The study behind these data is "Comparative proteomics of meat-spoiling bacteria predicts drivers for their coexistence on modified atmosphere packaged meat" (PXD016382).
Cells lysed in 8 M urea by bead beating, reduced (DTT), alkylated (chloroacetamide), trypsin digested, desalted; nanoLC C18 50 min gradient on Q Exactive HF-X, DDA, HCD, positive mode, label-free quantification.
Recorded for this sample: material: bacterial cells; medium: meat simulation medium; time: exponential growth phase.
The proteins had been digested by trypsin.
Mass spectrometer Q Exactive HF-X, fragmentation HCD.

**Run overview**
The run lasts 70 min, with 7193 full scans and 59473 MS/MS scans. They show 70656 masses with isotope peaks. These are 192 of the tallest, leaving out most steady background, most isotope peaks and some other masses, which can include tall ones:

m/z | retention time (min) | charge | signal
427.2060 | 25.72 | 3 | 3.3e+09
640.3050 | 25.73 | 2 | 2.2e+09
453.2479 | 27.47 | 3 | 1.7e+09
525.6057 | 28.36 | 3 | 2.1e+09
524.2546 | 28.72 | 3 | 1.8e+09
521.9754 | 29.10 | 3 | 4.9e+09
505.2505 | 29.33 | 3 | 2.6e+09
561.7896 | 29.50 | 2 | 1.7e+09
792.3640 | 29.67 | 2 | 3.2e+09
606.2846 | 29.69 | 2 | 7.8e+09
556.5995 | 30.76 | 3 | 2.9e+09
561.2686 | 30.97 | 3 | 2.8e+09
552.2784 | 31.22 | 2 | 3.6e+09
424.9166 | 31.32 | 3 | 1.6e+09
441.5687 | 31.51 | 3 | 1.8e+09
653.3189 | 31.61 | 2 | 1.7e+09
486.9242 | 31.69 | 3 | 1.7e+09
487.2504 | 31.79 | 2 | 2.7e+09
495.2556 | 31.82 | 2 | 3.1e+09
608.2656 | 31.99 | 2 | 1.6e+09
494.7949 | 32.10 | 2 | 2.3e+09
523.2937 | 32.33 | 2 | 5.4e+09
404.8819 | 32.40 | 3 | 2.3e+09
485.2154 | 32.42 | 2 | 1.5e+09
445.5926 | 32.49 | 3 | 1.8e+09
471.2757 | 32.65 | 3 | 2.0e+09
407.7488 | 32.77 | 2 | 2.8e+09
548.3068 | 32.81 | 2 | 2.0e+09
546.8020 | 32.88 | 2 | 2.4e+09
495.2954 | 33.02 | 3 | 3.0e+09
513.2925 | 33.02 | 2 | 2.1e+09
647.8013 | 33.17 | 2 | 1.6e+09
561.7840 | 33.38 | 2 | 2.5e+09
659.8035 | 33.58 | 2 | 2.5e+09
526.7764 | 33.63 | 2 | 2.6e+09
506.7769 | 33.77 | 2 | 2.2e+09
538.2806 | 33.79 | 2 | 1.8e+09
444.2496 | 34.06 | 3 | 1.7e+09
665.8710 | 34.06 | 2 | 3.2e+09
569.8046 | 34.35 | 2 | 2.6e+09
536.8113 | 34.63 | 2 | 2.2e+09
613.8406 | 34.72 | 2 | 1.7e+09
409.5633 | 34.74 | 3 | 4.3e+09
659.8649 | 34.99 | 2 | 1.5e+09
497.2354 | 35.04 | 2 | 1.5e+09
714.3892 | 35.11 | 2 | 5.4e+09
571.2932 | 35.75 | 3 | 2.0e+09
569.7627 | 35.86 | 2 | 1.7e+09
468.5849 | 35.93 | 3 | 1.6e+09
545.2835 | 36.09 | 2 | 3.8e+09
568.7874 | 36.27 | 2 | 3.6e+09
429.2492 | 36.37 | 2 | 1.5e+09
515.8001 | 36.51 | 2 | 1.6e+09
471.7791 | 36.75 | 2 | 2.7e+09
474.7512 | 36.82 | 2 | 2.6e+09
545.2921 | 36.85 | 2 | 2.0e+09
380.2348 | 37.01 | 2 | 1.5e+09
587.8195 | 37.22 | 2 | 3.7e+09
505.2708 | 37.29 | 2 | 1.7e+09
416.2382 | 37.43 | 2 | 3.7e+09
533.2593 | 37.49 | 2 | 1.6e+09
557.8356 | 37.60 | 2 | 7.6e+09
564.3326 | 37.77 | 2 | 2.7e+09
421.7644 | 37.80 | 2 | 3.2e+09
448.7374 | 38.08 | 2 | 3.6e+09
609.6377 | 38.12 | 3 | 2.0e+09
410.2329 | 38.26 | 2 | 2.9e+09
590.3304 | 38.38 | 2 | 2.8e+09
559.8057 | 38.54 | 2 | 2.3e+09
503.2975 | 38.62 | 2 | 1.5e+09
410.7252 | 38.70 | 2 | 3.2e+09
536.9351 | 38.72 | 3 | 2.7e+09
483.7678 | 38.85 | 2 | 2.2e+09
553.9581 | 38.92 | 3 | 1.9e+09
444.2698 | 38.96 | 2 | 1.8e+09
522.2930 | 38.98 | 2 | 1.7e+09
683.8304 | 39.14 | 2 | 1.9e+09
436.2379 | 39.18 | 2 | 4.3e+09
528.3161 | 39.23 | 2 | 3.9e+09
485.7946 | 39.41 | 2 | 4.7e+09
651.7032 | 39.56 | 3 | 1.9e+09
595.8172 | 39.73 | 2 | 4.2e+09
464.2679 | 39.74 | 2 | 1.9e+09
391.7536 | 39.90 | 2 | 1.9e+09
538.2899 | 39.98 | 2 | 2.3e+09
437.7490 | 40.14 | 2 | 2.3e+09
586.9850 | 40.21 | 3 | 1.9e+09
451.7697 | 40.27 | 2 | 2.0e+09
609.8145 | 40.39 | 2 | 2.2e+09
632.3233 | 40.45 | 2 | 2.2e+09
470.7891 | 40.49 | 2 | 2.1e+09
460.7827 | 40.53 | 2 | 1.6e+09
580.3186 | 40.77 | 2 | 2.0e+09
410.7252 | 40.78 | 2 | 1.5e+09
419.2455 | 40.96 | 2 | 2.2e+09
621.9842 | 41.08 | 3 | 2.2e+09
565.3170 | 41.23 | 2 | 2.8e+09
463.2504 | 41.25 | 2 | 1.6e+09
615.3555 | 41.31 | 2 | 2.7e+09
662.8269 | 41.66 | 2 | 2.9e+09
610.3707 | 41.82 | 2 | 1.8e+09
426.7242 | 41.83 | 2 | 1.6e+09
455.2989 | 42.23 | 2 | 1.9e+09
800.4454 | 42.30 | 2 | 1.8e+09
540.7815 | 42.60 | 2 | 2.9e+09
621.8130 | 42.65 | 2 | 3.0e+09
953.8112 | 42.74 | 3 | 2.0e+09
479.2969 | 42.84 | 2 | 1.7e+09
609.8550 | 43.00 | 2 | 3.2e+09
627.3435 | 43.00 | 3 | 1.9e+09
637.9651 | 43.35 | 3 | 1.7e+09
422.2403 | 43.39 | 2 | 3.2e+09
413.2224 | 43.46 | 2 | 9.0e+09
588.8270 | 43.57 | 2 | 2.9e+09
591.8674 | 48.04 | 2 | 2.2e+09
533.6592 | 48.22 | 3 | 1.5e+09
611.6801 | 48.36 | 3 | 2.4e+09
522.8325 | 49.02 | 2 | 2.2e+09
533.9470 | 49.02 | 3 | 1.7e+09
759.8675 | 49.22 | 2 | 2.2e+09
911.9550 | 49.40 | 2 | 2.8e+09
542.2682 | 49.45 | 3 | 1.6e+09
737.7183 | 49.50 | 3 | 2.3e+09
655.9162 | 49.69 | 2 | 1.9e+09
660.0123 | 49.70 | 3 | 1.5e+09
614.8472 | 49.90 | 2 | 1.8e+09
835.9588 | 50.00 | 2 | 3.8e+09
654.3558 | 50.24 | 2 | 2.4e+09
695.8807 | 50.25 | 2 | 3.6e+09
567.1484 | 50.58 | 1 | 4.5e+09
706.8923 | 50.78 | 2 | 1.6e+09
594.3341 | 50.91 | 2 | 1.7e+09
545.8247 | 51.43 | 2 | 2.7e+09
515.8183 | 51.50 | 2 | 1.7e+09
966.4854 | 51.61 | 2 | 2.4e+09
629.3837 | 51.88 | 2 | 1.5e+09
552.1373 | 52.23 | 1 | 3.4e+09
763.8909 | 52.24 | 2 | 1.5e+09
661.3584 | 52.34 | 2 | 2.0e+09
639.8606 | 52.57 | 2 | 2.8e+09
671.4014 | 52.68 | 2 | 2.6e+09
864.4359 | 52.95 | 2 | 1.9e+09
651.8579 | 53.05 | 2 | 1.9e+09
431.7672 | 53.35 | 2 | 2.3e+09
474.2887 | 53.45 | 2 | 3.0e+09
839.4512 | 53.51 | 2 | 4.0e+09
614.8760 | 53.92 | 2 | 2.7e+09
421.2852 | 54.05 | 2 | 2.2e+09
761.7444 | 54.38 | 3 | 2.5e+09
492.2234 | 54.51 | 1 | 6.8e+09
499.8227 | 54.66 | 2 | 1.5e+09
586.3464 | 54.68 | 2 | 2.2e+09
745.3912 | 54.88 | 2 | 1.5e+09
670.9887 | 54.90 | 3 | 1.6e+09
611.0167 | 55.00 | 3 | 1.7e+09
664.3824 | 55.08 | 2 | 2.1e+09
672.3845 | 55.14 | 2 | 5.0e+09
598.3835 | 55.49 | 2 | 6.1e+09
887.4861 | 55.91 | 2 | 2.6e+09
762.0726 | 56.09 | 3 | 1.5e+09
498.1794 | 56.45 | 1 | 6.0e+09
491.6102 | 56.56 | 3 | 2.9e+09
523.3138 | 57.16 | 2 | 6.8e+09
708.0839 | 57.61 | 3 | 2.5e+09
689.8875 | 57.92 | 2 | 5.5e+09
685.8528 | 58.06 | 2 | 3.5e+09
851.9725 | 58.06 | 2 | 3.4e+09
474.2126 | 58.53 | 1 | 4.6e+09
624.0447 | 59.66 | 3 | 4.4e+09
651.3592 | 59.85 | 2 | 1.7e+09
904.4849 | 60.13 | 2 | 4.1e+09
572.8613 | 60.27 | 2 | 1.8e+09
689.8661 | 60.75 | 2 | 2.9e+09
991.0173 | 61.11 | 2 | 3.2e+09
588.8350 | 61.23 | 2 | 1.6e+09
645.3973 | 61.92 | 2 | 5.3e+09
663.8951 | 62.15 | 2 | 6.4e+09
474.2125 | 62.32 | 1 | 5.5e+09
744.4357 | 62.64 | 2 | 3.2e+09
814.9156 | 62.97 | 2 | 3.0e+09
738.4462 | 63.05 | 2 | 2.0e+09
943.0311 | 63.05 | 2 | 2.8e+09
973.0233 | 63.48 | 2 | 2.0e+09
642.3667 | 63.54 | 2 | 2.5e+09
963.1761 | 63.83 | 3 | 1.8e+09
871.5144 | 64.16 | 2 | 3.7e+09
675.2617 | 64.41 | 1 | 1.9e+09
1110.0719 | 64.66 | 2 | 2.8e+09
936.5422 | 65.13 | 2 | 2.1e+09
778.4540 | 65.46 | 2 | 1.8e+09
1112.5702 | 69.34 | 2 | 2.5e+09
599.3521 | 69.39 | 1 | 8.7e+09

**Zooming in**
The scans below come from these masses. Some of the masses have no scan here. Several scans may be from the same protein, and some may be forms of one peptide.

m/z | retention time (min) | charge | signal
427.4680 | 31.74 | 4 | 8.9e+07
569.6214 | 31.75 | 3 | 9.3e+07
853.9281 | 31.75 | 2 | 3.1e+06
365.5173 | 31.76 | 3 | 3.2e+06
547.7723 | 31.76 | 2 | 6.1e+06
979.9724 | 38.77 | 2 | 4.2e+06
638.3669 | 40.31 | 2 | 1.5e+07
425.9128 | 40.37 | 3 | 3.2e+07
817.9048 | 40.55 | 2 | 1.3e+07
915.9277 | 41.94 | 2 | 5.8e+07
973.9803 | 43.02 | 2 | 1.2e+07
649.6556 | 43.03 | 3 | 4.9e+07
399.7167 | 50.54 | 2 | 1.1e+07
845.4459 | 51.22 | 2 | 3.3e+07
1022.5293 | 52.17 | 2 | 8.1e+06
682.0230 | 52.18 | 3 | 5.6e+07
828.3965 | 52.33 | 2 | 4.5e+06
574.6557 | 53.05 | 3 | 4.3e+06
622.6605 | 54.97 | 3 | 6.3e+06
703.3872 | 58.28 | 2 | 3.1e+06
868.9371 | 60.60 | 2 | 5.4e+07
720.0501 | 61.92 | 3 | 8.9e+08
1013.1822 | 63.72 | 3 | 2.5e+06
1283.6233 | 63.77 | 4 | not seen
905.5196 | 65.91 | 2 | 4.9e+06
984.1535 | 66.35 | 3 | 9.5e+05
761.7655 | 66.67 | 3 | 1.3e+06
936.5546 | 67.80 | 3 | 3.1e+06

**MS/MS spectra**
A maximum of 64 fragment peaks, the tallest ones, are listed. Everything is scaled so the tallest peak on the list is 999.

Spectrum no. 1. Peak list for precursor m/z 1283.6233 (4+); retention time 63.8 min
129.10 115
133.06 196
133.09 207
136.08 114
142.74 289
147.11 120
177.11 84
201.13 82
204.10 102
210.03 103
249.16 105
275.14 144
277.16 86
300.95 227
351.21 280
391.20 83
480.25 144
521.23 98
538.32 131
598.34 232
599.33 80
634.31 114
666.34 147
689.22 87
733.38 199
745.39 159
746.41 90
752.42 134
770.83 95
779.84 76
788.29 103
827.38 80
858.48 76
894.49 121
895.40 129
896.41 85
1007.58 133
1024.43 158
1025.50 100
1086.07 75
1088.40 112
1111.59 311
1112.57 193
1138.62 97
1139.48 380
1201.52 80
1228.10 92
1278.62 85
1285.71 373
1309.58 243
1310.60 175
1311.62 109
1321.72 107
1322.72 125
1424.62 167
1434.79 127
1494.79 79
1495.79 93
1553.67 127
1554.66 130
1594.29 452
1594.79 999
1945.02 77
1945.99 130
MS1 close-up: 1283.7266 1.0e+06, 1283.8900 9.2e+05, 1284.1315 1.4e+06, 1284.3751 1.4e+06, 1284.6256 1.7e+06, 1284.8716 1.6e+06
Ranked matches: no reliable match

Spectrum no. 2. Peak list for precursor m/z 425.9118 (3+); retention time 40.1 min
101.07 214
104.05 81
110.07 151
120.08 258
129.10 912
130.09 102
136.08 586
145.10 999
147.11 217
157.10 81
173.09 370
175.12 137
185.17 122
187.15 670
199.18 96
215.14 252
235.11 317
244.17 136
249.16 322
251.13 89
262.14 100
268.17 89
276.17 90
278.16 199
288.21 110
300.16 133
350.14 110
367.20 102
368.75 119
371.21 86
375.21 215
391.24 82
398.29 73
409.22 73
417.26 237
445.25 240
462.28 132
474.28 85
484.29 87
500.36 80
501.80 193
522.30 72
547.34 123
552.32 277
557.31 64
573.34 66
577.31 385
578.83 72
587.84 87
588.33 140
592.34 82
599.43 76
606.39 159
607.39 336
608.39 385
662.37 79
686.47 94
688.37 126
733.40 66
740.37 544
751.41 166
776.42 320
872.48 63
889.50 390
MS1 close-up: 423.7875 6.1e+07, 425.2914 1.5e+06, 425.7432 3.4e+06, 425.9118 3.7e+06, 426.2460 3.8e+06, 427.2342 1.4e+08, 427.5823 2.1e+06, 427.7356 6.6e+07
Ranked matches:
#1 TATLLNDRFPK (99%)
Fragment matches: y1 (147.11), y2 (244.17), y3 (391.24), y4 (547.34), y5 (662.37), y6 (776.42), y7 (889.50), y7(2+) (445.25), y8(2+) (501.80), y9(2+) (552.32), y10(2+) (587.84), b2 (173.09), y1-H2O (129.10), y1-NH3 (130.09), y7-NH3 (872.48), y10-H2O(2+) (578.83), a2 (145.10), Imm-F (120.08)

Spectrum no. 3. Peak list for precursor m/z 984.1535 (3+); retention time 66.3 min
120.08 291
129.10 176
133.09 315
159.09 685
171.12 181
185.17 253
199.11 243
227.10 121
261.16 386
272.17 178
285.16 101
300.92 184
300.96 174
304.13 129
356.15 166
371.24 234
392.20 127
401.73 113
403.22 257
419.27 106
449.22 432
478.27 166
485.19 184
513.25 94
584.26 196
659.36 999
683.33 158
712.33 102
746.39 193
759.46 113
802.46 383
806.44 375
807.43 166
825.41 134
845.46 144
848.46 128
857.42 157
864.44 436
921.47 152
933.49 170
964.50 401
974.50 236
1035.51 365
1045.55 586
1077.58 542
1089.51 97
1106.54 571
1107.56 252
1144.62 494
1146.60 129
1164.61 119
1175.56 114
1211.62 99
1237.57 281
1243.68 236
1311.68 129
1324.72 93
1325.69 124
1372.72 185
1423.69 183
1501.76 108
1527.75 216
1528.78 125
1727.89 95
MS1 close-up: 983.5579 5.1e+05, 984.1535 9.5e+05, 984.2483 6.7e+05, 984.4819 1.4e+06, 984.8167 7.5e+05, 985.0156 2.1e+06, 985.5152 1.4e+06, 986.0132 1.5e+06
Ranked matches:
#1 GVQISHDNLISFSEWMANDFPLGMNK (90%)
Fragment matches: y2 (261.16), y3 (392.20), y4 (449.22), y6 (659.36), y7 (806.44), y8 (921.47), y9 (1035.51), y10 (1106.54), y11 (1237.57), y12 (1423.69), y12(2+) (712.33), b3 (285.16), b9 (964.50), b10 (1077.58), b11 (1164.61), b12 (1311.68), b14 (1527.75), b15(2+) (857.42), y10-NH3 (1089.51), b11-H2O (1146.60), a2 (129.10), int(LG) (171.12), int(PLGMN) (513.25), Imm-F (120.08), Imm-W (159.09)
Looks chimeric with: GALPEEEVVAEVTEIMPR (2+), giving y2 (272.17), y3 (403.22), y6 (746.39), b8 (825.41), y8 (974.50), y9 (1045.55), y10 (1144.62), y11 (1243.68), y12 (1372.72)

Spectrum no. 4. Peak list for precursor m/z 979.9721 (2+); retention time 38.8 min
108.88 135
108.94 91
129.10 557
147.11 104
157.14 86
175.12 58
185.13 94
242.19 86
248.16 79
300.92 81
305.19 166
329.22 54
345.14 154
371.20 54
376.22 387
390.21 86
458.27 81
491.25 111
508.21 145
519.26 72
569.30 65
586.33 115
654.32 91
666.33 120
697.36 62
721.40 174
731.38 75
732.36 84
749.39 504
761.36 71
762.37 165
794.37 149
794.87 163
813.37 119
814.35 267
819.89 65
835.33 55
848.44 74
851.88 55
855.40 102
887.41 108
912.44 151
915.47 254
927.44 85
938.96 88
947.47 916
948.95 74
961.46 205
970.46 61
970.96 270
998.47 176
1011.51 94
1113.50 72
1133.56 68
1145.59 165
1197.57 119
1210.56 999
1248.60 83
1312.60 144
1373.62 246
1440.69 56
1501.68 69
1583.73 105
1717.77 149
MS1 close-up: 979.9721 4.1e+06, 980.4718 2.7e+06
Ranked matches:
#1 KISEQYPDAIC(+57.02)YDAGTK (99%)
Fragment matches: y1 (147.11), y2 (248.16), y3 (305.19), y4 (376.22), y5 (491.25), y6 (654.32), y7 (814.35), y8 (927.44), y9 (998.47), y10 (1113.50), y11 (1210.56), y12 (1373.62), y13 (1501.68), y15 (1717.77), b2 (242.19), b3 (329.22), b5 (586.33), b6 (749.39), b10 (1145.59), b13 (1583.73), y1-H2O (129.10), b5-NH3 (569.30), b6-H2O (731.38), b6-NH3 (732.36), a6 (721.40), int(AI-CO) (157.14), int(AI) (185.13), int(SEQ) (345.14), int(SEQY) (508.21)

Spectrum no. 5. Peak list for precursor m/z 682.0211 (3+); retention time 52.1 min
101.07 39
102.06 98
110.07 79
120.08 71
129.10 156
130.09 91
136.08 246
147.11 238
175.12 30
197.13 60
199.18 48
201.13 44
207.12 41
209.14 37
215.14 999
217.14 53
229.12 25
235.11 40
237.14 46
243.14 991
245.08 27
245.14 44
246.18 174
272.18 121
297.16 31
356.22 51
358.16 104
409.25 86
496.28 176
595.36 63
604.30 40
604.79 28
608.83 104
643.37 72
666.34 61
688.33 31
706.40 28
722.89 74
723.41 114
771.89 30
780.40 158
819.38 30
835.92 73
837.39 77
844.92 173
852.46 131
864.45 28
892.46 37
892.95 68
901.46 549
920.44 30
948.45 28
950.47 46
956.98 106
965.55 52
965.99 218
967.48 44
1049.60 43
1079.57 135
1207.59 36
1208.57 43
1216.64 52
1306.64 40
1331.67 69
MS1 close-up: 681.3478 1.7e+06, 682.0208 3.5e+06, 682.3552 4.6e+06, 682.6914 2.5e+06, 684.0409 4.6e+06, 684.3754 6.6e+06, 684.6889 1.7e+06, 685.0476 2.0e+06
Ranked matches:
#1 IELEDIDHNIEQVSYVK (99%)
Fragment matches: y1 (147.11), y2 (246.18), y3 (409.25), y4 (496.28), y5 (595.36), y6 (723.41), y7 (852.46), y8 (965.55), y10 (1216.64), y10(2+) (608.83), y11 (1331.67), y11(2+) (666.34), y12(2+) (722.89), y13(2+) (780.40), y14(2+) (844.92), y15(2+) (901.46), y16(2+) (965.99), b2 (243.14), b3 (356.22), y1-H2O (129.10), y1-NH3 (130.09), y13-NH3(2+) (771.89), y14-H2O(2+) (835.92), y15-H2O(2+) (892.46), y15-NH3(2+) (892.95), y16-H2O(2+) (956.98), a2 (215.14), int(DI-CO) (201.13), int(DI) (229.12), int(ED) (245.08), int(LED) (358.16), Imm-Q (101.07), Imm-E (102.06), Imm-H (110.07), Imm-Y (136.08)

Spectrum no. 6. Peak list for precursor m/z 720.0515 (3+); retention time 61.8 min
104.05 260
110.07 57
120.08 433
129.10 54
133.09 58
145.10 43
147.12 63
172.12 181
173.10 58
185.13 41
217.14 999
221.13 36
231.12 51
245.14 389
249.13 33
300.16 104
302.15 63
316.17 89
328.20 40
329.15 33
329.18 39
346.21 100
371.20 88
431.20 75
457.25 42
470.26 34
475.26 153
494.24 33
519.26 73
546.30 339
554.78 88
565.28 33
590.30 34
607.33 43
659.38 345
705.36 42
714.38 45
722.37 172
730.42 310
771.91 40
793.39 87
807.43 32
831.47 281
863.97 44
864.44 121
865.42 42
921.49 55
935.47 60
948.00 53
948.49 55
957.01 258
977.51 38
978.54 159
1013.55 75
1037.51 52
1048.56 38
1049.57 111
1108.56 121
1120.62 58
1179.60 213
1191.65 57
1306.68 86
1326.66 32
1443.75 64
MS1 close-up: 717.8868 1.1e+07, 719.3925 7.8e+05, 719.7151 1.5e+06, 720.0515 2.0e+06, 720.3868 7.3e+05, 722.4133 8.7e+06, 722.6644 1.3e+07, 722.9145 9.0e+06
Ranked matches: not identified

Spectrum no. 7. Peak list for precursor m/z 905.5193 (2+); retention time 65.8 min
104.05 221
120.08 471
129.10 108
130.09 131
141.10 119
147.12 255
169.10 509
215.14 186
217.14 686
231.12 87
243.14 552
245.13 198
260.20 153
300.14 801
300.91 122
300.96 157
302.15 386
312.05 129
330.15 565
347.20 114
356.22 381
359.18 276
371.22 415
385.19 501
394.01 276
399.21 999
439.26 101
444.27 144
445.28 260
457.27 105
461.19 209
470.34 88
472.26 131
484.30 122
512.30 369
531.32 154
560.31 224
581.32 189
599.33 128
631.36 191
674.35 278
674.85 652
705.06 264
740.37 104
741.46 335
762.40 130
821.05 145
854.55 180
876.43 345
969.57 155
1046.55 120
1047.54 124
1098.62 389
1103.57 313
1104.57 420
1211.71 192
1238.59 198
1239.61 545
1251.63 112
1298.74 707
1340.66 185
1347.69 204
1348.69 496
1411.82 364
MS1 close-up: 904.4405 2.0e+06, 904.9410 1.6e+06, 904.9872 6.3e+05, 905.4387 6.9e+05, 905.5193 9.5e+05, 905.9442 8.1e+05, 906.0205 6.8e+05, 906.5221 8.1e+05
Ranked matches:
#1 PAMVISIEDLPIALEAK (99%)
Fragment matches: y1 (147.12), y3 (347.20), y5 (531.32), y7 (741.46), y8 (854.55), y9 (969.57), y10 (1098.62), y11 (1211.71), y12 (1298.74), y13 (1411.82), b2 (169.10), b3 (300.14), b4 (399.21), b5 (512.30), b6 (599.33), y1-H2O (129.10), y1-NH3 (130.09), b6-H2O (581.32), a2 (141.10), a4 (371.22), a5 (484.30), int(DLPI) (439.26), Imm-M (104.05)

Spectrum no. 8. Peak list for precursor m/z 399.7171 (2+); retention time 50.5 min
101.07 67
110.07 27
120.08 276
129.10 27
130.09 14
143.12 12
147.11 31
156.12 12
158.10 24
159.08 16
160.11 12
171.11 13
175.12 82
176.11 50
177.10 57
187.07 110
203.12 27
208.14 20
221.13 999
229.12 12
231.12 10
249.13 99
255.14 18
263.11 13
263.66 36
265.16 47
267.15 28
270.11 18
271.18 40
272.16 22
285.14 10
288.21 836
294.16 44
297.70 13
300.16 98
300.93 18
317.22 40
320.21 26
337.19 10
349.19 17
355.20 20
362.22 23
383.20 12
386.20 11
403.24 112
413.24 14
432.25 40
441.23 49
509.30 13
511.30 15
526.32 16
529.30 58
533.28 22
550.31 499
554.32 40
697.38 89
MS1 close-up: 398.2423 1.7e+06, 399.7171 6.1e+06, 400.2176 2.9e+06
Ranked matches: no peptide assigned

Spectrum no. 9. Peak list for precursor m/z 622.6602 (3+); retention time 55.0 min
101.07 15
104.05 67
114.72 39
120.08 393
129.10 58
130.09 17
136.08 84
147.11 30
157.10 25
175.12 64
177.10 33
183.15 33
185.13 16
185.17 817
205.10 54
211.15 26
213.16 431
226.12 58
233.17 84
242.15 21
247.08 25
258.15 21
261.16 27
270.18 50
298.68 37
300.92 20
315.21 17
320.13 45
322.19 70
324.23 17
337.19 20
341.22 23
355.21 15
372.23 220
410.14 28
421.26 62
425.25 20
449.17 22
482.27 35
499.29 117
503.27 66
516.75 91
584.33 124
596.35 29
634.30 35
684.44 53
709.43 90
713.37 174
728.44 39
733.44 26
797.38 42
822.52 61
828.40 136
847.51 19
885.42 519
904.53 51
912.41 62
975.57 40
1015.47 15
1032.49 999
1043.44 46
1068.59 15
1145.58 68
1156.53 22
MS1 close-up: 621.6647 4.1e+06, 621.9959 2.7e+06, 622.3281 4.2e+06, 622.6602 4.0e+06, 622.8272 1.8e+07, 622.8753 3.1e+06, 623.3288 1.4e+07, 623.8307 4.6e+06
Ranked matches:
#1 KELQPLIMDYMMPQK selected as M+1 (99%)
Fragment matches: y1 (147.11), y3 (372.23), y4 (503.27), y6 (797.38), y7 (912.41), y8 (1043.44), y9 (1156.53), b2 (258.15), b4 (499.29), b5 (596.35), b5(2+) (298.68), b6 (709.43), b7 (822.52), b9 (1068.59), y1-H2O (129.10), y1-NH3 (130.09), b4-NH3 (482.27), Imm-Q (101.07), Imm-M (104.05), Imm-Y (136.08)

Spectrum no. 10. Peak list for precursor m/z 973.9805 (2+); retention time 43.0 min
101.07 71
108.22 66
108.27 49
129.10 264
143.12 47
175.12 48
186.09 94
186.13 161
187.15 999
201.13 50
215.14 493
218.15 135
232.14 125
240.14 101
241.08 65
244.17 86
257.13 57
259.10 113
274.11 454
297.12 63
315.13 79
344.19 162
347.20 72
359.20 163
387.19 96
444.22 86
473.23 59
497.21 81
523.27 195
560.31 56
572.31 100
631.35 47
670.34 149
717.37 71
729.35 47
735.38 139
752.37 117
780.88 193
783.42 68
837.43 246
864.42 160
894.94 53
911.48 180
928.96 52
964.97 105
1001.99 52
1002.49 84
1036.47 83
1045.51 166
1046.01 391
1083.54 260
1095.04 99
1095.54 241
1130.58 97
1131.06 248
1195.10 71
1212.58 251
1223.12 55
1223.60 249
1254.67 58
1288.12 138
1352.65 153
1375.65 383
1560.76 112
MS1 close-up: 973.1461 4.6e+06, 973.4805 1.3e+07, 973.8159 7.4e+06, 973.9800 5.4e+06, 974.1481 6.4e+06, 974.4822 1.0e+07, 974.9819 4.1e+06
Ranked matches:
#1 TGDIGKYEGDQLFYQGR (99%)
Fragment matches: y1 (175.12), y2 (232.14), y4 (523.27), y5 (670.34), y6 (783.42), y7 (911.48), y9 (1083.54), y10 (1212.58), y11 (1375.65), y12(2+) (752.37), y13 (1560.76), y13(2+) (780.88), y14(2+) (837.43), y15(2+) (894.94), b3 (274.11), b4 (387.19), b6 (572.31), b7 (735.38), b8 (864.42), b10 (1036.47), b7-H2O (717.37), a4 (359.20), parent-H2O(2+) (964.97), Imm-Q (101.07)

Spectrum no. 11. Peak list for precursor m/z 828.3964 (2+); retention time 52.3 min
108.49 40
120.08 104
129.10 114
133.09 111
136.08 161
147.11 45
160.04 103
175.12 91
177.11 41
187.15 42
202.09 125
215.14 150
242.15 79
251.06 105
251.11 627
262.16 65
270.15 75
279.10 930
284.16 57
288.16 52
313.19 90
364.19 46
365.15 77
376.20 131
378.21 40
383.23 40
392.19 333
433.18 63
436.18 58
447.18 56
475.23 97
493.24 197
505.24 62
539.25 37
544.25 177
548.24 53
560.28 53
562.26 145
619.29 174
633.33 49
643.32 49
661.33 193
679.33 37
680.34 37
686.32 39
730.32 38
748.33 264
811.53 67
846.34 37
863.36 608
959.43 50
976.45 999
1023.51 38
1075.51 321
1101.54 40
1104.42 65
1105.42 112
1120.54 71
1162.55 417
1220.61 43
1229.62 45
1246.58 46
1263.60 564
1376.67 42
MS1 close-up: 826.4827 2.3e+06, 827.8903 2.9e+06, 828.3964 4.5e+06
Ranked matches:
#1 DYITSVLDENENSR selected as M+1 (99%)
Fragment matches: y1 (175.12), y2 (262.16), y3 (376.20), y4 (505.24), y5 (619.29), y6 (748.33), y7 (863.36), y8 (976.45), y9 (1075.51), y10 (1162.55), y11 (1263.60), y12 (1376.67), b2 (279.10), b3 (392.19), b4 (493.24), b6 (679.33), y6-H2O (730.32), y11-NH3 (1246.58), b4-H2O (475.23), b5-H2O (562.26), b6-H2O (661.33), a2 (251.11), a3 (364.19), int(IT-CO) (187.15), int(NS) (202.09), int(IT) (215.14), int(TSV-H2O) (270.15), int(TSV) (288.16), int(YIT) (378.21), Imm-Y (136.08), b6 M+1 (680.34)

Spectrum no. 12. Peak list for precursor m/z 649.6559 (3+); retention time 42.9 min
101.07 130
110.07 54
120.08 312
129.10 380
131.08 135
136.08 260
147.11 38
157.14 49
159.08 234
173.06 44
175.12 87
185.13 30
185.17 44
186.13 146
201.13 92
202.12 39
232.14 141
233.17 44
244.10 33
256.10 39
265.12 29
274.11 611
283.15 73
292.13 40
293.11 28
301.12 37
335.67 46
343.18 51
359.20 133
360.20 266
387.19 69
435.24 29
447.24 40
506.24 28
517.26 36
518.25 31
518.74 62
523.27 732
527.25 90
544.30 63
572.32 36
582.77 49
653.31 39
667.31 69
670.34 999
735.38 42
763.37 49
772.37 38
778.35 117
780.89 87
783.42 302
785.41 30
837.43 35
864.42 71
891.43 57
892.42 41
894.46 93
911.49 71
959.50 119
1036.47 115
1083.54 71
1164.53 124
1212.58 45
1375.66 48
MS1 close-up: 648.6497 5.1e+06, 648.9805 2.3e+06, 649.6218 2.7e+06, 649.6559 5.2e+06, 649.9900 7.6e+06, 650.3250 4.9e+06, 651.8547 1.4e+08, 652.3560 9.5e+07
The same neutral mass as scan 10, in a different charge state and at about the same time. Shared peaks include that scan's y4, y5, y6, y7, y9, y10, y13(2+) and y14(2+).
Ranked matches:
#1 TGDIGKYEGDQLFYQGR (99%)
Fragment matches: y1 (175.12), y2 (232.14), y3 (360.20), y4 (523.27), y5 (670.34), y5(2+) (335.67), y6 (783.42), y7 (911.49), y9 (1083.54), y10 (1212.58), y13(2+) (780.89), y14(2+) (837.43), b2 (159.08), b3 (274.11), b4 (387.19), b7 (735.38), b8 (864.42), b10 (1036.47), b10(2+) (518.74), b11 (1164.53), b11(2+) (582.77), y3-NH3 (343.18), y4-NH3 (506.24), y5-NH3 (653.31), y7-NH3 (894.46), y13-NH3(2+) (772.37), b3-H2O (256.10), a2 (131.08), a4 (359.20), int(GD) (173.06), int(GK) (186.13), int(DQ) (244.10), int(YE-CO) (265.12), int(YQ) (292.13), int(YE) (293.11), int(GDQ) (301.12), Imm-Q (101.07), Imm-F (120.08), Imm-Y (136.08)

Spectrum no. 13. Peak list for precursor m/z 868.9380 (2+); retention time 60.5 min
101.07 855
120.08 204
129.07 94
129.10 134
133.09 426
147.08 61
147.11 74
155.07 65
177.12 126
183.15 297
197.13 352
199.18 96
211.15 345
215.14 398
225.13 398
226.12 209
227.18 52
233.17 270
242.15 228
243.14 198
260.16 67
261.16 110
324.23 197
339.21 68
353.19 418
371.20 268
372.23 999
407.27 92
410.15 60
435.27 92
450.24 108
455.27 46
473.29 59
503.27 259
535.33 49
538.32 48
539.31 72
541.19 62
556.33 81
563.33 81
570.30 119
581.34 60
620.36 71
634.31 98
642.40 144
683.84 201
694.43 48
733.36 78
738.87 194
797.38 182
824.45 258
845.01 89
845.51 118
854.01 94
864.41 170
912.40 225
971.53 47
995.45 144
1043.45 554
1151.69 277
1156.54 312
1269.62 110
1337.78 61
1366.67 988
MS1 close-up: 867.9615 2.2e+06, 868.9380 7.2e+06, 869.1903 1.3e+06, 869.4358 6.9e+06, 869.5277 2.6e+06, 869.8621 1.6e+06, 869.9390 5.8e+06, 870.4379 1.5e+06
Ranked matches:
#1 ELQPLIMDYMMPQK (99%)
Fragment matches: y1 (147.11), y3 (372.23), y4 (503.27), y5 (634.31), y6 (797.38), y7 (912.40), y8 (1043.45), y9 (1156.54), y10 (1269.62), y11 (1366.67), y11(2+) (683.84), b2 (243.14), b3 (371.20), b5 (581.34), b6 (694.43), y1-H2O (129.10), y12-H2O(2+) (738.87), b2-H2O (225.13), b3-H2O (353.19), b4-H2O (450.24), b5-H2O (563.33), a2 (215.14), int(PL-CO) (183.15), int(LI-CO) (199.18), int(PL) (211.15), int(QP) (226.12), int(LI) (227.18), int(LQ) (242.15), int(PLI) (324.23), int(LQP) (339.21), int(MDY) (410.15), int(PLIM) (455.27), int(MDYM) (541.19), int(PLIMD) (570.30), Imm-Q (101.07)

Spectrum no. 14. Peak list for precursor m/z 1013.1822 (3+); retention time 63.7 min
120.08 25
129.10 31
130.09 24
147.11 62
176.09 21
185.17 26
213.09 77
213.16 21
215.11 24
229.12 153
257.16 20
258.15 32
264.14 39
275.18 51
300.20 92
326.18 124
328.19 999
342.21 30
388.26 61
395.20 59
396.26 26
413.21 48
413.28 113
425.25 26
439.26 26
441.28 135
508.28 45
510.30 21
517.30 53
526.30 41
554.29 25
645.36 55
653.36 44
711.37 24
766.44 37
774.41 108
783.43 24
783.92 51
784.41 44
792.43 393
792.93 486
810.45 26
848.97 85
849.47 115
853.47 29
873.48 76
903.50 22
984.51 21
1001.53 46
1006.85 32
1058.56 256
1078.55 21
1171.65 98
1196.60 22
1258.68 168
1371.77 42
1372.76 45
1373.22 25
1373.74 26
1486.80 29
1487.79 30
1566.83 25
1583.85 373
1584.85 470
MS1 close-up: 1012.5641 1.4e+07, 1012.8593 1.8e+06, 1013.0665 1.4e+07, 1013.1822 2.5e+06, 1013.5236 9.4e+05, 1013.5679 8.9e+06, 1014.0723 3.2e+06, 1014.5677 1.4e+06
Ranked matches:
#1 QYSFELLMEQSDKVASYLN(+0.98)QQTALTK selected as M+1 (20%)
#2 LTGNKVHVTDYTNASRTM(+15.99)MFNIHELK selected as M+1 (15%)
#3 QYSFELLMEQ(+0.98)SDKVASYLNQQTALTK selected as M+1 (10%)
#4 QYSFELLMEQSDKVASYLNQ(+0.98)QTALTK selected as M+1 (5%)
Fragment matches (top candidate): y1 (147.11), y14(2+) (783.43), y1-NH3 (130.09), a2 (264.14), parent-H2O(3+) (1006.85), Imm-F (120.08)

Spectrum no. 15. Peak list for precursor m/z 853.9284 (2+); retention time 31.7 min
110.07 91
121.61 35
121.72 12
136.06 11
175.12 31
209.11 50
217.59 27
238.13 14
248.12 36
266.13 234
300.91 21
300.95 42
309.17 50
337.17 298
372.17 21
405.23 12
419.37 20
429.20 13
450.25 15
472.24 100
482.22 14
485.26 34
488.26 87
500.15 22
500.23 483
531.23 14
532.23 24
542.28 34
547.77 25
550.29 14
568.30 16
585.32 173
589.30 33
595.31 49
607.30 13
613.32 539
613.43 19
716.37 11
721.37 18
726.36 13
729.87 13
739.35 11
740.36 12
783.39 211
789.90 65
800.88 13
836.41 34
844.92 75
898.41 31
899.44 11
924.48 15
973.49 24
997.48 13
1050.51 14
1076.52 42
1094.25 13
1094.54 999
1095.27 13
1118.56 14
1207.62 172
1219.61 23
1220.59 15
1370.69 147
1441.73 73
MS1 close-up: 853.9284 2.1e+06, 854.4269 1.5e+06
Ranked matches:
#1 AGHAYIPVDGHTPSER (99%)
Fragment matches: y1 (175.12), y4 (488.26), y5 (589.30), y6 (726.36), y7 (783.39), y8 (898.41), y9 (997.48), y10 (1094.54), y10(2+) (547.77), y11 (1207.62), y12 (1370.69), y13 (1441.73), y13(2+) (721.37), y14(2+) (789.90), b3 (266.13), b4 (337.17), b5 (500.23), b6 (613.32), b11 (1118.56), b12 (1219.61), y10-H2O (1076.52), b3-H2O (248.12), b5-H2O (482.22), b6-H2O (595.31), a3 (238.13), a4 (309.17), a5 (472.24), a6 (585.32), parent-H2O(2+) (844.92), int(HA) (209.11), int(HAY) (372.17), int(HAYI) (485.26), Imm-H (110.07)

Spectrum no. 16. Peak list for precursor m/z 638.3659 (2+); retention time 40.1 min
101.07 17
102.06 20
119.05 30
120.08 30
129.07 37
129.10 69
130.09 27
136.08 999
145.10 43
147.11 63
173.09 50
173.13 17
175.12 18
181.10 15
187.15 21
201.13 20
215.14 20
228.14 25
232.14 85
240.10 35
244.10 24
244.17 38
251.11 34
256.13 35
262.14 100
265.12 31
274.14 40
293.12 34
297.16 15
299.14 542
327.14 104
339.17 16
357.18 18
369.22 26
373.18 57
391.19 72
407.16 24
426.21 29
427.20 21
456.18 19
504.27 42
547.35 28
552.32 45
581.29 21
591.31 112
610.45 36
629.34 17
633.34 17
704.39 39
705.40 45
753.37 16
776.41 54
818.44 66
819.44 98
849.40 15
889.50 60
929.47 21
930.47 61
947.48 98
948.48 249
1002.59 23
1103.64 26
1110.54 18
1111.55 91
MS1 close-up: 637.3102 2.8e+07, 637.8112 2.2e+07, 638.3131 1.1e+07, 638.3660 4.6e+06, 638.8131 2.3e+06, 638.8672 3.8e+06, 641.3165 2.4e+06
Same neutral mass as scan 2, in a different charge state and at about the same time. The peaks in common include scan 2's b2, y1, y2, y4, y6, y7 and y9(2+).
Ranked matches:
#1 TATLLNDRFPK (90%)
Fragment matches: y1 (147.11), y2 (244.17), y4 (547.35), y6 (776.41), y7 (889.50), y8 (1002.59), y9 (1103.64), y9(2+) (552.32), b2 (173.09), b3 (274.14), y1-H2O (129.10), y1-NH3 (130.09), b3-H2O (256.13), b4-H2O (369.22), a2 (145.10), Imm-F (120.08)
Looks chimeric with: YYENLSIEDK (2+), giving y2 (262.14), b2 (327.14), y3 (391.19), b3 (456.18), y4 (504.27), y5 (591.31), y6 (704.39), y7 (818.44), y8 (947.48)

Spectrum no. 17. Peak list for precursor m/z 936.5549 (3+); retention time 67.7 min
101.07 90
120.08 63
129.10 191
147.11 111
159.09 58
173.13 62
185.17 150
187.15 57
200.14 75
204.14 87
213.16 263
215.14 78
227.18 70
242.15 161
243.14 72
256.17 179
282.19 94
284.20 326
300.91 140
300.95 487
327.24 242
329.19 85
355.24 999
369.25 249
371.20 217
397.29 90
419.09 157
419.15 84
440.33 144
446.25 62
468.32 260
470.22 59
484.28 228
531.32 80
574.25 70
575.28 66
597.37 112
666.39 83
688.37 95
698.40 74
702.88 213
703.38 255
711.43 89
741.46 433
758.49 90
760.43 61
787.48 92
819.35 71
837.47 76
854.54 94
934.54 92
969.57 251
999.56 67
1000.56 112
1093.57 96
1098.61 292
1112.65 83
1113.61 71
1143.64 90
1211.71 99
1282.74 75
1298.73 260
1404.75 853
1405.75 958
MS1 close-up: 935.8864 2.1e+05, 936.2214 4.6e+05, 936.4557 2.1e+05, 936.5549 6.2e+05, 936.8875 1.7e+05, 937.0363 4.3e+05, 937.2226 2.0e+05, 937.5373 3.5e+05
Ranked matches:
#1 LEQIISIAKPAMVISIEDLPIALEAK selected as M+2 (90%)
Fragment matches: y1 (147.11), y5 (531.32), y7 (741.46), y8 (854.54), y9 (969.57), y10 (1098.61), y11 (1211.71), y12 (1298.73), b2 (243.14), b3 (371.20), b4 (484.28), b5 (597.37), y1-H2O (129.10), y2-H2O (200.14), y3-H2O (329.19), b6-H2O (666.39), a2 (215.14), int(PIA) (282.19), int(QII) (355.24), Imm-Q (101.07)

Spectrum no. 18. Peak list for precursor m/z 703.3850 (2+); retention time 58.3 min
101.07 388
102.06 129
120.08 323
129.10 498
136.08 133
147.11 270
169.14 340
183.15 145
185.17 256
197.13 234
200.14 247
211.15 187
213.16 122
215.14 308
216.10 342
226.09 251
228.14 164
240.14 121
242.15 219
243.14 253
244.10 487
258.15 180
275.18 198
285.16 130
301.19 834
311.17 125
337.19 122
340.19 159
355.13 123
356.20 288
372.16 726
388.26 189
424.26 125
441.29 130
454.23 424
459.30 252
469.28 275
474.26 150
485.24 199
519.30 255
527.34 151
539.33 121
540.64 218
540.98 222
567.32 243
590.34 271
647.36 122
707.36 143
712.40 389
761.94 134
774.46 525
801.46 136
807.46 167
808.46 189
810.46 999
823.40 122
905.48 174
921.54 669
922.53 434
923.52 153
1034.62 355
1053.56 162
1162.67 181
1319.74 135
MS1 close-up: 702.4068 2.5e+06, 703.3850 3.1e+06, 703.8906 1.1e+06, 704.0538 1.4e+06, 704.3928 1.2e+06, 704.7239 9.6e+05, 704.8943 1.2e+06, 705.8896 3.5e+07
Ranked matches:
#1 NEQLFALMALQK (90%)
Fragment matches: y1 (147.11), y2 (275.18), y3 (388.26), y4 (459.30), y5 (590.34), y7 (774.46), y8 (921.54), y9 (1034.62), y10 (1162.67), b2 (244.10), b3 (372.16), b4 (485.24), y1-H2O (129.10), y2-NH3 (258.15), y4-H2O (441.29), b2-H2O (226.09), b3-NH3 (355.13), a2 (216.10), Imm-Q (101.07), Imm-E (102.06), Imm-F (120.08)

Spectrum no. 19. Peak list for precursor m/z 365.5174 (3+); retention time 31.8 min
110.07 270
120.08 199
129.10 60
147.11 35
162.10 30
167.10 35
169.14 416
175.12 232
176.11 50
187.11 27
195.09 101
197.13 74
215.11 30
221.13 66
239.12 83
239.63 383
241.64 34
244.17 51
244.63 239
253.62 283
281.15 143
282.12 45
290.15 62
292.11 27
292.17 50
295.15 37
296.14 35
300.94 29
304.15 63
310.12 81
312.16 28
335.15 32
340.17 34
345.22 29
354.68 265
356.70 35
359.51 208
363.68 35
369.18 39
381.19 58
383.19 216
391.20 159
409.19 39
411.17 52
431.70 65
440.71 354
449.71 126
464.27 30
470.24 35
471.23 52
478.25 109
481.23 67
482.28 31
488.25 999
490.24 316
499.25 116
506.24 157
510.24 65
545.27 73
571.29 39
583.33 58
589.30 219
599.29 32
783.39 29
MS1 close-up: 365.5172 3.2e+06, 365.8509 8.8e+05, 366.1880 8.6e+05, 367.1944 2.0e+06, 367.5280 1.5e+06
Compared with scan 15, this peptide measures about 612.31 Da lighter. The two peak together, so the shorter may have broken off the longer in the ion source. Shared peaks include that scan's y1, y4, y5 and y7. Moved by the same mass: scan 15's b11 to 506.24 (b5 here).
Ranked matches:
#1 PVDGHTPSER (99%)
Fragment matches: y1 (175.12), y3 (391.20), y4 (488.25), y4(2+) (244.63), y5 (589.30), y5(2+) (295.15), y6(2+) (363.68), y7 (783.39), y8(2+) (449.71), y9(2+) (499.25), b2 (197.13), b3 (312.16), b4 (369.18), b5 (506.24), b5(2+) (253.62), b6(2+) (304.15), y4-H2O (470.24), y4-NH3 (471.23), y5-H2O (571.29), y6-H2O(2+) (354.68), y7-H2O(2+) (383.19), y8-H2O(2+) (440.71), y9-H2O(2+) (490.24), a2 (169.14), a5 (478.25), parent-H2O(3+) (359.51), int(GH-CO) (167.10), int(VD-CO) (187.11), int(GH) (195.09), int(VD) (215.11), int(HT) (239.12), int(GHT) (296.14), int(DGH) (310.12), int(VDGH) (409.19), int(DGHT) (411.17), Imm-H (110.07)

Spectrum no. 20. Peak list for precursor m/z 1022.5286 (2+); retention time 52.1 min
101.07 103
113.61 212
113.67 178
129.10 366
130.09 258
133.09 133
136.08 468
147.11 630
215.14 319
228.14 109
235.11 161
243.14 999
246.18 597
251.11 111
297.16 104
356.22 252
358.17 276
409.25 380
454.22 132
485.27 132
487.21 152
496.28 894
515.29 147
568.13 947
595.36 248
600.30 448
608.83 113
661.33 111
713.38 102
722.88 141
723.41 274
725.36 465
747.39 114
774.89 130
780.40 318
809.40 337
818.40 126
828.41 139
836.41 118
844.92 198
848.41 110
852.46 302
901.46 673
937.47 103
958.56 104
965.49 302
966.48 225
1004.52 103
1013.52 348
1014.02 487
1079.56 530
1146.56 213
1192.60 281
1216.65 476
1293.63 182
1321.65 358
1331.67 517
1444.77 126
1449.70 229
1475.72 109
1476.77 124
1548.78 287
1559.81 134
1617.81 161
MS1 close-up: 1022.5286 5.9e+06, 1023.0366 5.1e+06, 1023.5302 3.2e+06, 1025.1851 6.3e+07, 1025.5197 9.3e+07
Same neutral mass as scan 5, at another charge and at about the same time. Shared peaks include scan 5's y7, y10, y10(2+), y11, y12(2+), y13(2+), y14(2+) and y15(2+).
Ranked matches:
#1 IELEDIDHNIEQVSYVK (99%)
Fragment matches: y1 (147.11), y2 (246.18), y3 (409.25), y4 (496.28), y5 (595.36), y6 (723.41), y7 (852.46), y10 (1216.65), y10(2+) (608.83), y11 (1331.67), y12 (1444.77), y12(2+) (722.88), y13 (1559.81), y13(2+) (780.40), y14(2+) (844.92), y15(2+) (901.46), b2 (243.14), b3 (356.22), b4 (485.27), b5 (600.30), b6 (713.38), b7 (828.41), b10 (1192.60), b11 (1321.65), b11(2+) (661.33), b12 (1449.70), b12(2+) (725.36), b13 (1548.78), b13(2+) (774.89), b14(2+) (818.40), y1-H2O (129.10), y1-NH3 (130.09), y14-NH3(2+) (836.41), b14-H2O (1617.81), b14-H2O(2+) (809.40), a2 (215.14), parent-H2O(2+) (1013.52), parent-NH3(2+) (1014.02), int(NI) (228.14), int(SY) (251.11), int(LED) (358.17), int(ELED) (487.21), Imm-Q (101.07), Imm-Y (136.08)

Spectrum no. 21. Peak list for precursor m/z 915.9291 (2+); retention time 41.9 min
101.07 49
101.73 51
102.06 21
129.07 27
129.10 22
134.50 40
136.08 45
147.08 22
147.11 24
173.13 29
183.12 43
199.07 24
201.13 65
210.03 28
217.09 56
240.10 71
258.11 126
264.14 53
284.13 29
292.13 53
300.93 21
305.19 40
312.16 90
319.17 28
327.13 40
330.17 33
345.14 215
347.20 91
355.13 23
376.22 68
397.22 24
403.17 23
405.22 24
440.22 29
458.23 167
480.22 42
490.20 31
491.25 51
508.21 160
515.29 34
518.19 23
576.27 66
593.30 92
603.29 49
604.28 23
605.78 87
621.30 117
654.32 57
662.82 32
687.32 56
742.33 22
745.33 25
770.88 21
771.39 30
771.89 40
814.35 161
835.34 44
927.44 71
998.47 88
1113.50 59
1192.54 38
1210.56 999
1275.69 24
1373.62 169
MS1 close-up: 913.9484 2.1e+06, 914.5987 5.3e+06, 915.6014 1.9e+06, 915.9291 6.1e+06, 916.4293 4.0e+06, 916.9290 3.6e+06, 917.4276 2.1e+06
Relative to scan 4, the neutral mass is about 128.09 Da lighter. Shared peaks include that scan's y5, y6, y7, y8, y9, y10, y11 and y12. Shifted by that mass: that scan's b5 to 458.23 (b4 here), b6 to 621.30 (b5 here).
Ranked matches:
#1 ISEQYPDAIC(+57.02)YDAGTK (99%)
Fragment matches: y1 (147.11), y3 (305.19), y4 (376.22), y5 (491.25), y6 (654.32), y7 (814.35), y8 (927.44), y9 (998.47), y10 (1113.50), y11 (1210.56), y11(2+) (605.78), y12 (1373.62), y12(2+) (687.32), b2 (201.13), b3 (330.17), b4 (458.23), b5 (621.30), y1-H2O (129.10), y11-H2O (1192.54), b2-H2O (183.12), b3-H2O (312.16), b4-H2O (440.22), b5-H2O (603.29), a2 (173.13), a5 (593.30), int(AG) (129.07), int(SE-H2O) (199.07), int(SE) (217.09), int(EQ-H2O) (240.10), int(EQ) (258.11), int(QY-CO) (264.14), int(PDA) (284.13), int(QY) (292.13), int(SEQ-H2O) (327.13), int(SEQ) (345.14), int(PDAI) (397.22), int(SEQY) (508.21), Imm-Q (101.07), Imm-E (102.06), Imm-Y (136.08)

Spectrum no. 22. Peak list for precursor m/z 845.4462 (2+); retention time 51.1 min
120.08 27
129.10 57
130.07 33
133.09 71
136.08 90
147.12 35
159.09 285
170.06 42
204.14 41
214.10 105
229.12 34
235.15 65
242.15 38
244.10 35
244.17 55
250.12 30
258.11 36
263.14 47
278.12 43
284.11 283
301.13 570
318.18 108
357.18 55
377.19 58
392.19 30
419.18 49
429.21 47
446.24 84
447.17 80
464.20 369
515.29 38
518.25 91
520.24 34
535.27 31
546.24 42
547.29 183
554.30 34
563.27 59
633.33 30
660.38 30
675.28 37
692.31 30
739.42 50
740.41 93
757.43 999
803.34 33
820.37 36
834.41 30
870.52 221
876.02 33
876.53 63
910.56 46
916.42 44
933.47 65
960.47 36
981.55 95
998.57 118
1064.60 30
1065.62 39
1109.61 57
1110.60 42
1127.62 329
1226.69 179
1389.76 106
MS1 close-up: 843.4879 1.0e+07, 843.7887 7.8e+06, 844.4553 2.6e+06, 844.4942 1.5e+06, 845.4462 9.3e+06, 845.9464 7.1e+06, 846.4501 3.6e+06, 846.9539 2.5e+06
Ranked matches:
#1 WNYVEQLPLTQNGK (99%)
Fragment matches: y1 (147.12), y2 (204.14), y3 (318.18), y4 (446.24), y5 (547.29), y6 (660.38), y7 (757.43), y8 (870.52), y9 (998.57), y10 (1127.62), y11 (1226.69), y12 (1389.76), b2 (301.13), b3 (464.20), b4 (563.27), b5 (692.31), b6 (820.37), y1-H2O (129.10), y4-NH3 (429.21), y7-H2O (739.42), y7-NH3 (740.41), y9-NH3 (981.55), y10-H2O (1109.61), y10-NH3 (1110.60), b2-NH3 (284.11), b3-NH3 (447.17), b4-NH3 (546.24), b5-NH3 (675.28), b6-NH3 (803.34), b7-NH3 (916.42), a4 (535.27), int(VE) (229.12), int(YV-CO) (235.15), int(QL) (242.15), int(NY-CO) (250.12), int(EQ) (258.11), int(YV) (263.14), int(NY) (278.12), int(VEQ) (357.18), int(NYV) (377.19), int(YVE) (392.19), int(YVEQ) (520.24), int(PLTQN) (554.30), Imm-Y (136.08), Imm-W (159.09)

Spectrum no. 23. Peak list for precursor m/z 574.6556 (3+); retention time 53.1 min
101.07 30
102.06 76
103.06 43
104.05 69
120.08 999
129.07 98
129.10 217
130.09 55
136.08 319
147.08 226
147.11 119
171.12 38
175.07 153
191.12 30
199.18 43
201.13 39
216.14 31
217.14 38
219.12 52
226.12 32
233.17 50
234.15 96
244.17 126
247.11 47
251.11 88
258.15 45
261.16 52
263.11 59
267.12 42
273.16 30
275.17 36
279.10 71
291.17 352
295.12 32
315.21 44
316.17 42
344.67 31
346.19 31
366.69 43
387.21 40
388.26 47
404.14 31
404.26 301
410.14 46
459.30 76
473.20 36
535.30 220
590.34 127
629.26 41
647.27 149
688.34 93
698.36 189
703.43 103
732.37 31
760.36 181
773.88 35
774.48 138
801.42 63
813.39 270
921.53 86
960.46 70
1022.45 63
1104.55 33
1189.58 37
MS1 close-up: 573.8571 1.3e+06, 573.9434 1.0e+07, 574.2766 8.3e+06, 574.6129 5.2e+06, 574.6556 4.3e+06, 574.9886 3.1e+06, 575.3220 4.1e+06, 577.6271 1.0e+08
Against scan 18, the neutral mass is about 316.19 Da heavier. Shared peaks include that scan's y1, y2, y3, y4, y5 and y8. Moved by the same mass: that scan's b3 to 688.34 (b6 here), b4 to 801.42 (b7 here).
Ranked matches:
#1 STKNEQLFALMALQK (99%)
Fragment matches: y1 (147.11), y2 (275.17), y3 (388.26), y4 (459.30), y5 (590.34), y6 (703.43), y8 (921.53), b6 (688.34), b6(2+) (344.67), b7 (801.42), y1-H2O (129.10), y1-NH3 (130.09), y2-NH3 (258.15), int(ALM) (316.17), int(ALMA) (387.21), Imm-Q (101.07), Imm-E (102.06), Imm-M (104.05), Imm-F (120.08)
Looks chimeric with: SSNDKDLFDYMIGSK (3+), giving b2 (175.07), y2 (234.15), y3 (291.17), b4 (404.14), y4 (404.26), y5 (535.30), b6 (647.27), y6 (698.36), b7 (760.36), y7 (813.39), y8 (960.46), b9 (1022.45)

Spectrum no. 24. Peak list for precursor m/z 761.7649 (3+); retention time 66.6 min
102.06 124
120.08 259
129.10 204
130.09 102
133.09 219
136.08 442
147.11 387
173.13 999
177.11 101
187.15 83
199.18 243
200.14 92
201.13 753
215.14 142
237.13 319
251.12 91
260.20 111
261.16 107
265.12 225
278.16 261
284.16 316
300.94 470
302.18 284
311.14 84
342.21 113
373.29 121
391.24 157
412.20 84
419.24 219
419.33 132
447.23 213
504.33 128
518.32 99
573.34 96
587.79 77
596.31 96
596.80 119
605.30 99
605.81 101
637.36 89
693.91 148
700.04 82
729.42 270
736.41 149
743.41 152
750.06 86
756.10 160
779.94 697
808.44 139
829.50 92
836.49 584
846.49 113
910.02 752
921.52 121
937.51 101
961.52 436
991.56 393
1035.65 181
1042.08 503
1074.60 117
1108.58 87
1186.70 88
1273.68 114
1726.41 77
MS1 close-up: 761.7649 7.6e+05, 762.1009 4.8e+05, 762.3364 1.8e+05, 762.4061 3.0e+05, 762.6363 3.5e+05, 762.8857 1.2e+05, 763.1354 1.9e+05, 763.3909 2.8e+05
Ranked matches:
#1 SLTYFLTAISSNRPILDIMK (98%)
Fragment matches: y1 (147.11), y2 (278.16), y3 (391.24), y7 (829.50), y11(2+) (637.36), y12(2+) (693.91), y13(2+) (729.42), y14(2+) (779.94), y15(2+) (836.49), y16(2+) (910.02), y17(2+) (991.56), y18(2+) (1042.08), b2 (201.13), b3 (302.18), y1-H2O (129.10), y1-NH3 (130.09), b3-H2O (284.16), b4-H2O (447.23), b7-H2O (808.44), a2 (173.13), int(LT-CO) (187.15), int(LT) (215.14), int(TY-CO) (237.13), int(FL) (261.16), int(TY) (265.12), int(YF) (311.14), int(TYF) (412.20), Imm-F (120.08), Imm-Y (136.08)

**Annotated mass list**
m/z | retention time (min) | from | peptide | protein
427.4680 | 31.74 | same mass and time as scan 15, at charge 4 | AGHAYIPVDGHTPSER | dltA
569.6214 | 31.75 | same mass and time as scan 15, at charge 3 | AGHAYIPVDGHTPSER | dltA
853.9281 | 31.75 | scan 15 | AGHAYIPVDGHTPSER | dltA
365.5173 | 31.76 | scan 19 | PVDGHTPSER | dltA
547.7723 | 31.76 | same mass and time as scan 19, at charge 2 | PVDGHTPSER | dltA
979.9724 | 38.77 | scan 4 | KISEQYPDAIC(+57.02)YDAGTK | dltA
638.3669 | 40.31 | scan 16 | TATLLNDRFPK | dltA
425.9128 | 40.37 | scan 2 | TATLLNDRFPK | dltA
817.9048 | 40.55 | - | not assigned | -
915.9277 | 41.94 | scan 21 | ISEQYPDAIC(+57.02)YDAGTK | dltA
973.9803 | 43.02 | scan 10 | TGDIGKYEGDQLFYQGR | dltA
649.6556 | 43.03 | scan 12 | TGDIGKYEGDQLFYQGR | dltA
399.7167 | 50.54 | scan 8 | not assigned | -
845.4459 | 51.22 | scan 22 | WNYVEQLPLTQNGK | dltA
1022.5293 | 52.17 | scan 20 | IELEDIDHNIEQVSYVK | dltA
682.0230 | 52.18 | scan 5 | IELEDIDHNIEQVSYVK | dltA
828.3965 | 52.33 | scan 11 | DYITSVLDENENSR selected as M+1 | Magnesium transporter (A0A2R8A1N5)
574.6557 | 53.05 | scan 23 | STKNEQLFALMALQK | Magnesium transporter (A0A2R8A1N5)
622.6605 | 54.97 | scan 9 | KELQPLIMDYMMPQK selected as M+1 | dltA
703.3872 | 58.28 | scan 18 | NEQLFALMALQK | Magnesium transporter (A0A2R8A1N5)
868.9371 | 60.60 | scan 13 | ELQPLIMDYMMPQK | dltA
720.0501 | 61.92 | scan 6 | not assigned | -
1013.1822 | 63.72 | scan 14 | QYSFELLMEQSDKVASYLN(+0.98)QQTALTK selected as M+1 (only a guess) | dltA, if the peptide is right
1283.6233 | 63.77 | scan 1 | not assigned | -
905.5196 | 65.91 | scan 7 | PAMVISIEDLPIALEAK | dltA
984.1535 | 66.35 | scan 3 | GVQISHDNLISFSEWMANDFPLGMNK | dltA
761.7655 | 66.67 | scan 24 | SLTYFLTAISSNRPILDIMK | Magnesium transporter (A0A2R8A1N5)
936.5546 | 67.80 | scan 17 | LEQIISIAKPAMVISIEDLPIALEAK selected as M+2 | dltA

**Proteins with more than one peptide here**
- Scans 2, 3, 4, 5, 7, 9, 10, 12, 13, 15, 16, 17, 19, 20, 21 and 22: 13 peptides of D-alanine--D-alanyl carrier protein ligase (dltA, A0A7Z8G4I0). These scans cover residues 11-27, 77-118, 165-190, 281-291, 385-401, 413-429 and 468-496 of its 508 residues. Scan 14 may belong here too.
- Scans 11, 18, 23 and 24: 4 peptides of Magnesium transporter (CKN69_12575, A0A2R8A1N5). These scans cover residues 47-60 and 170-204 of its 318 residues.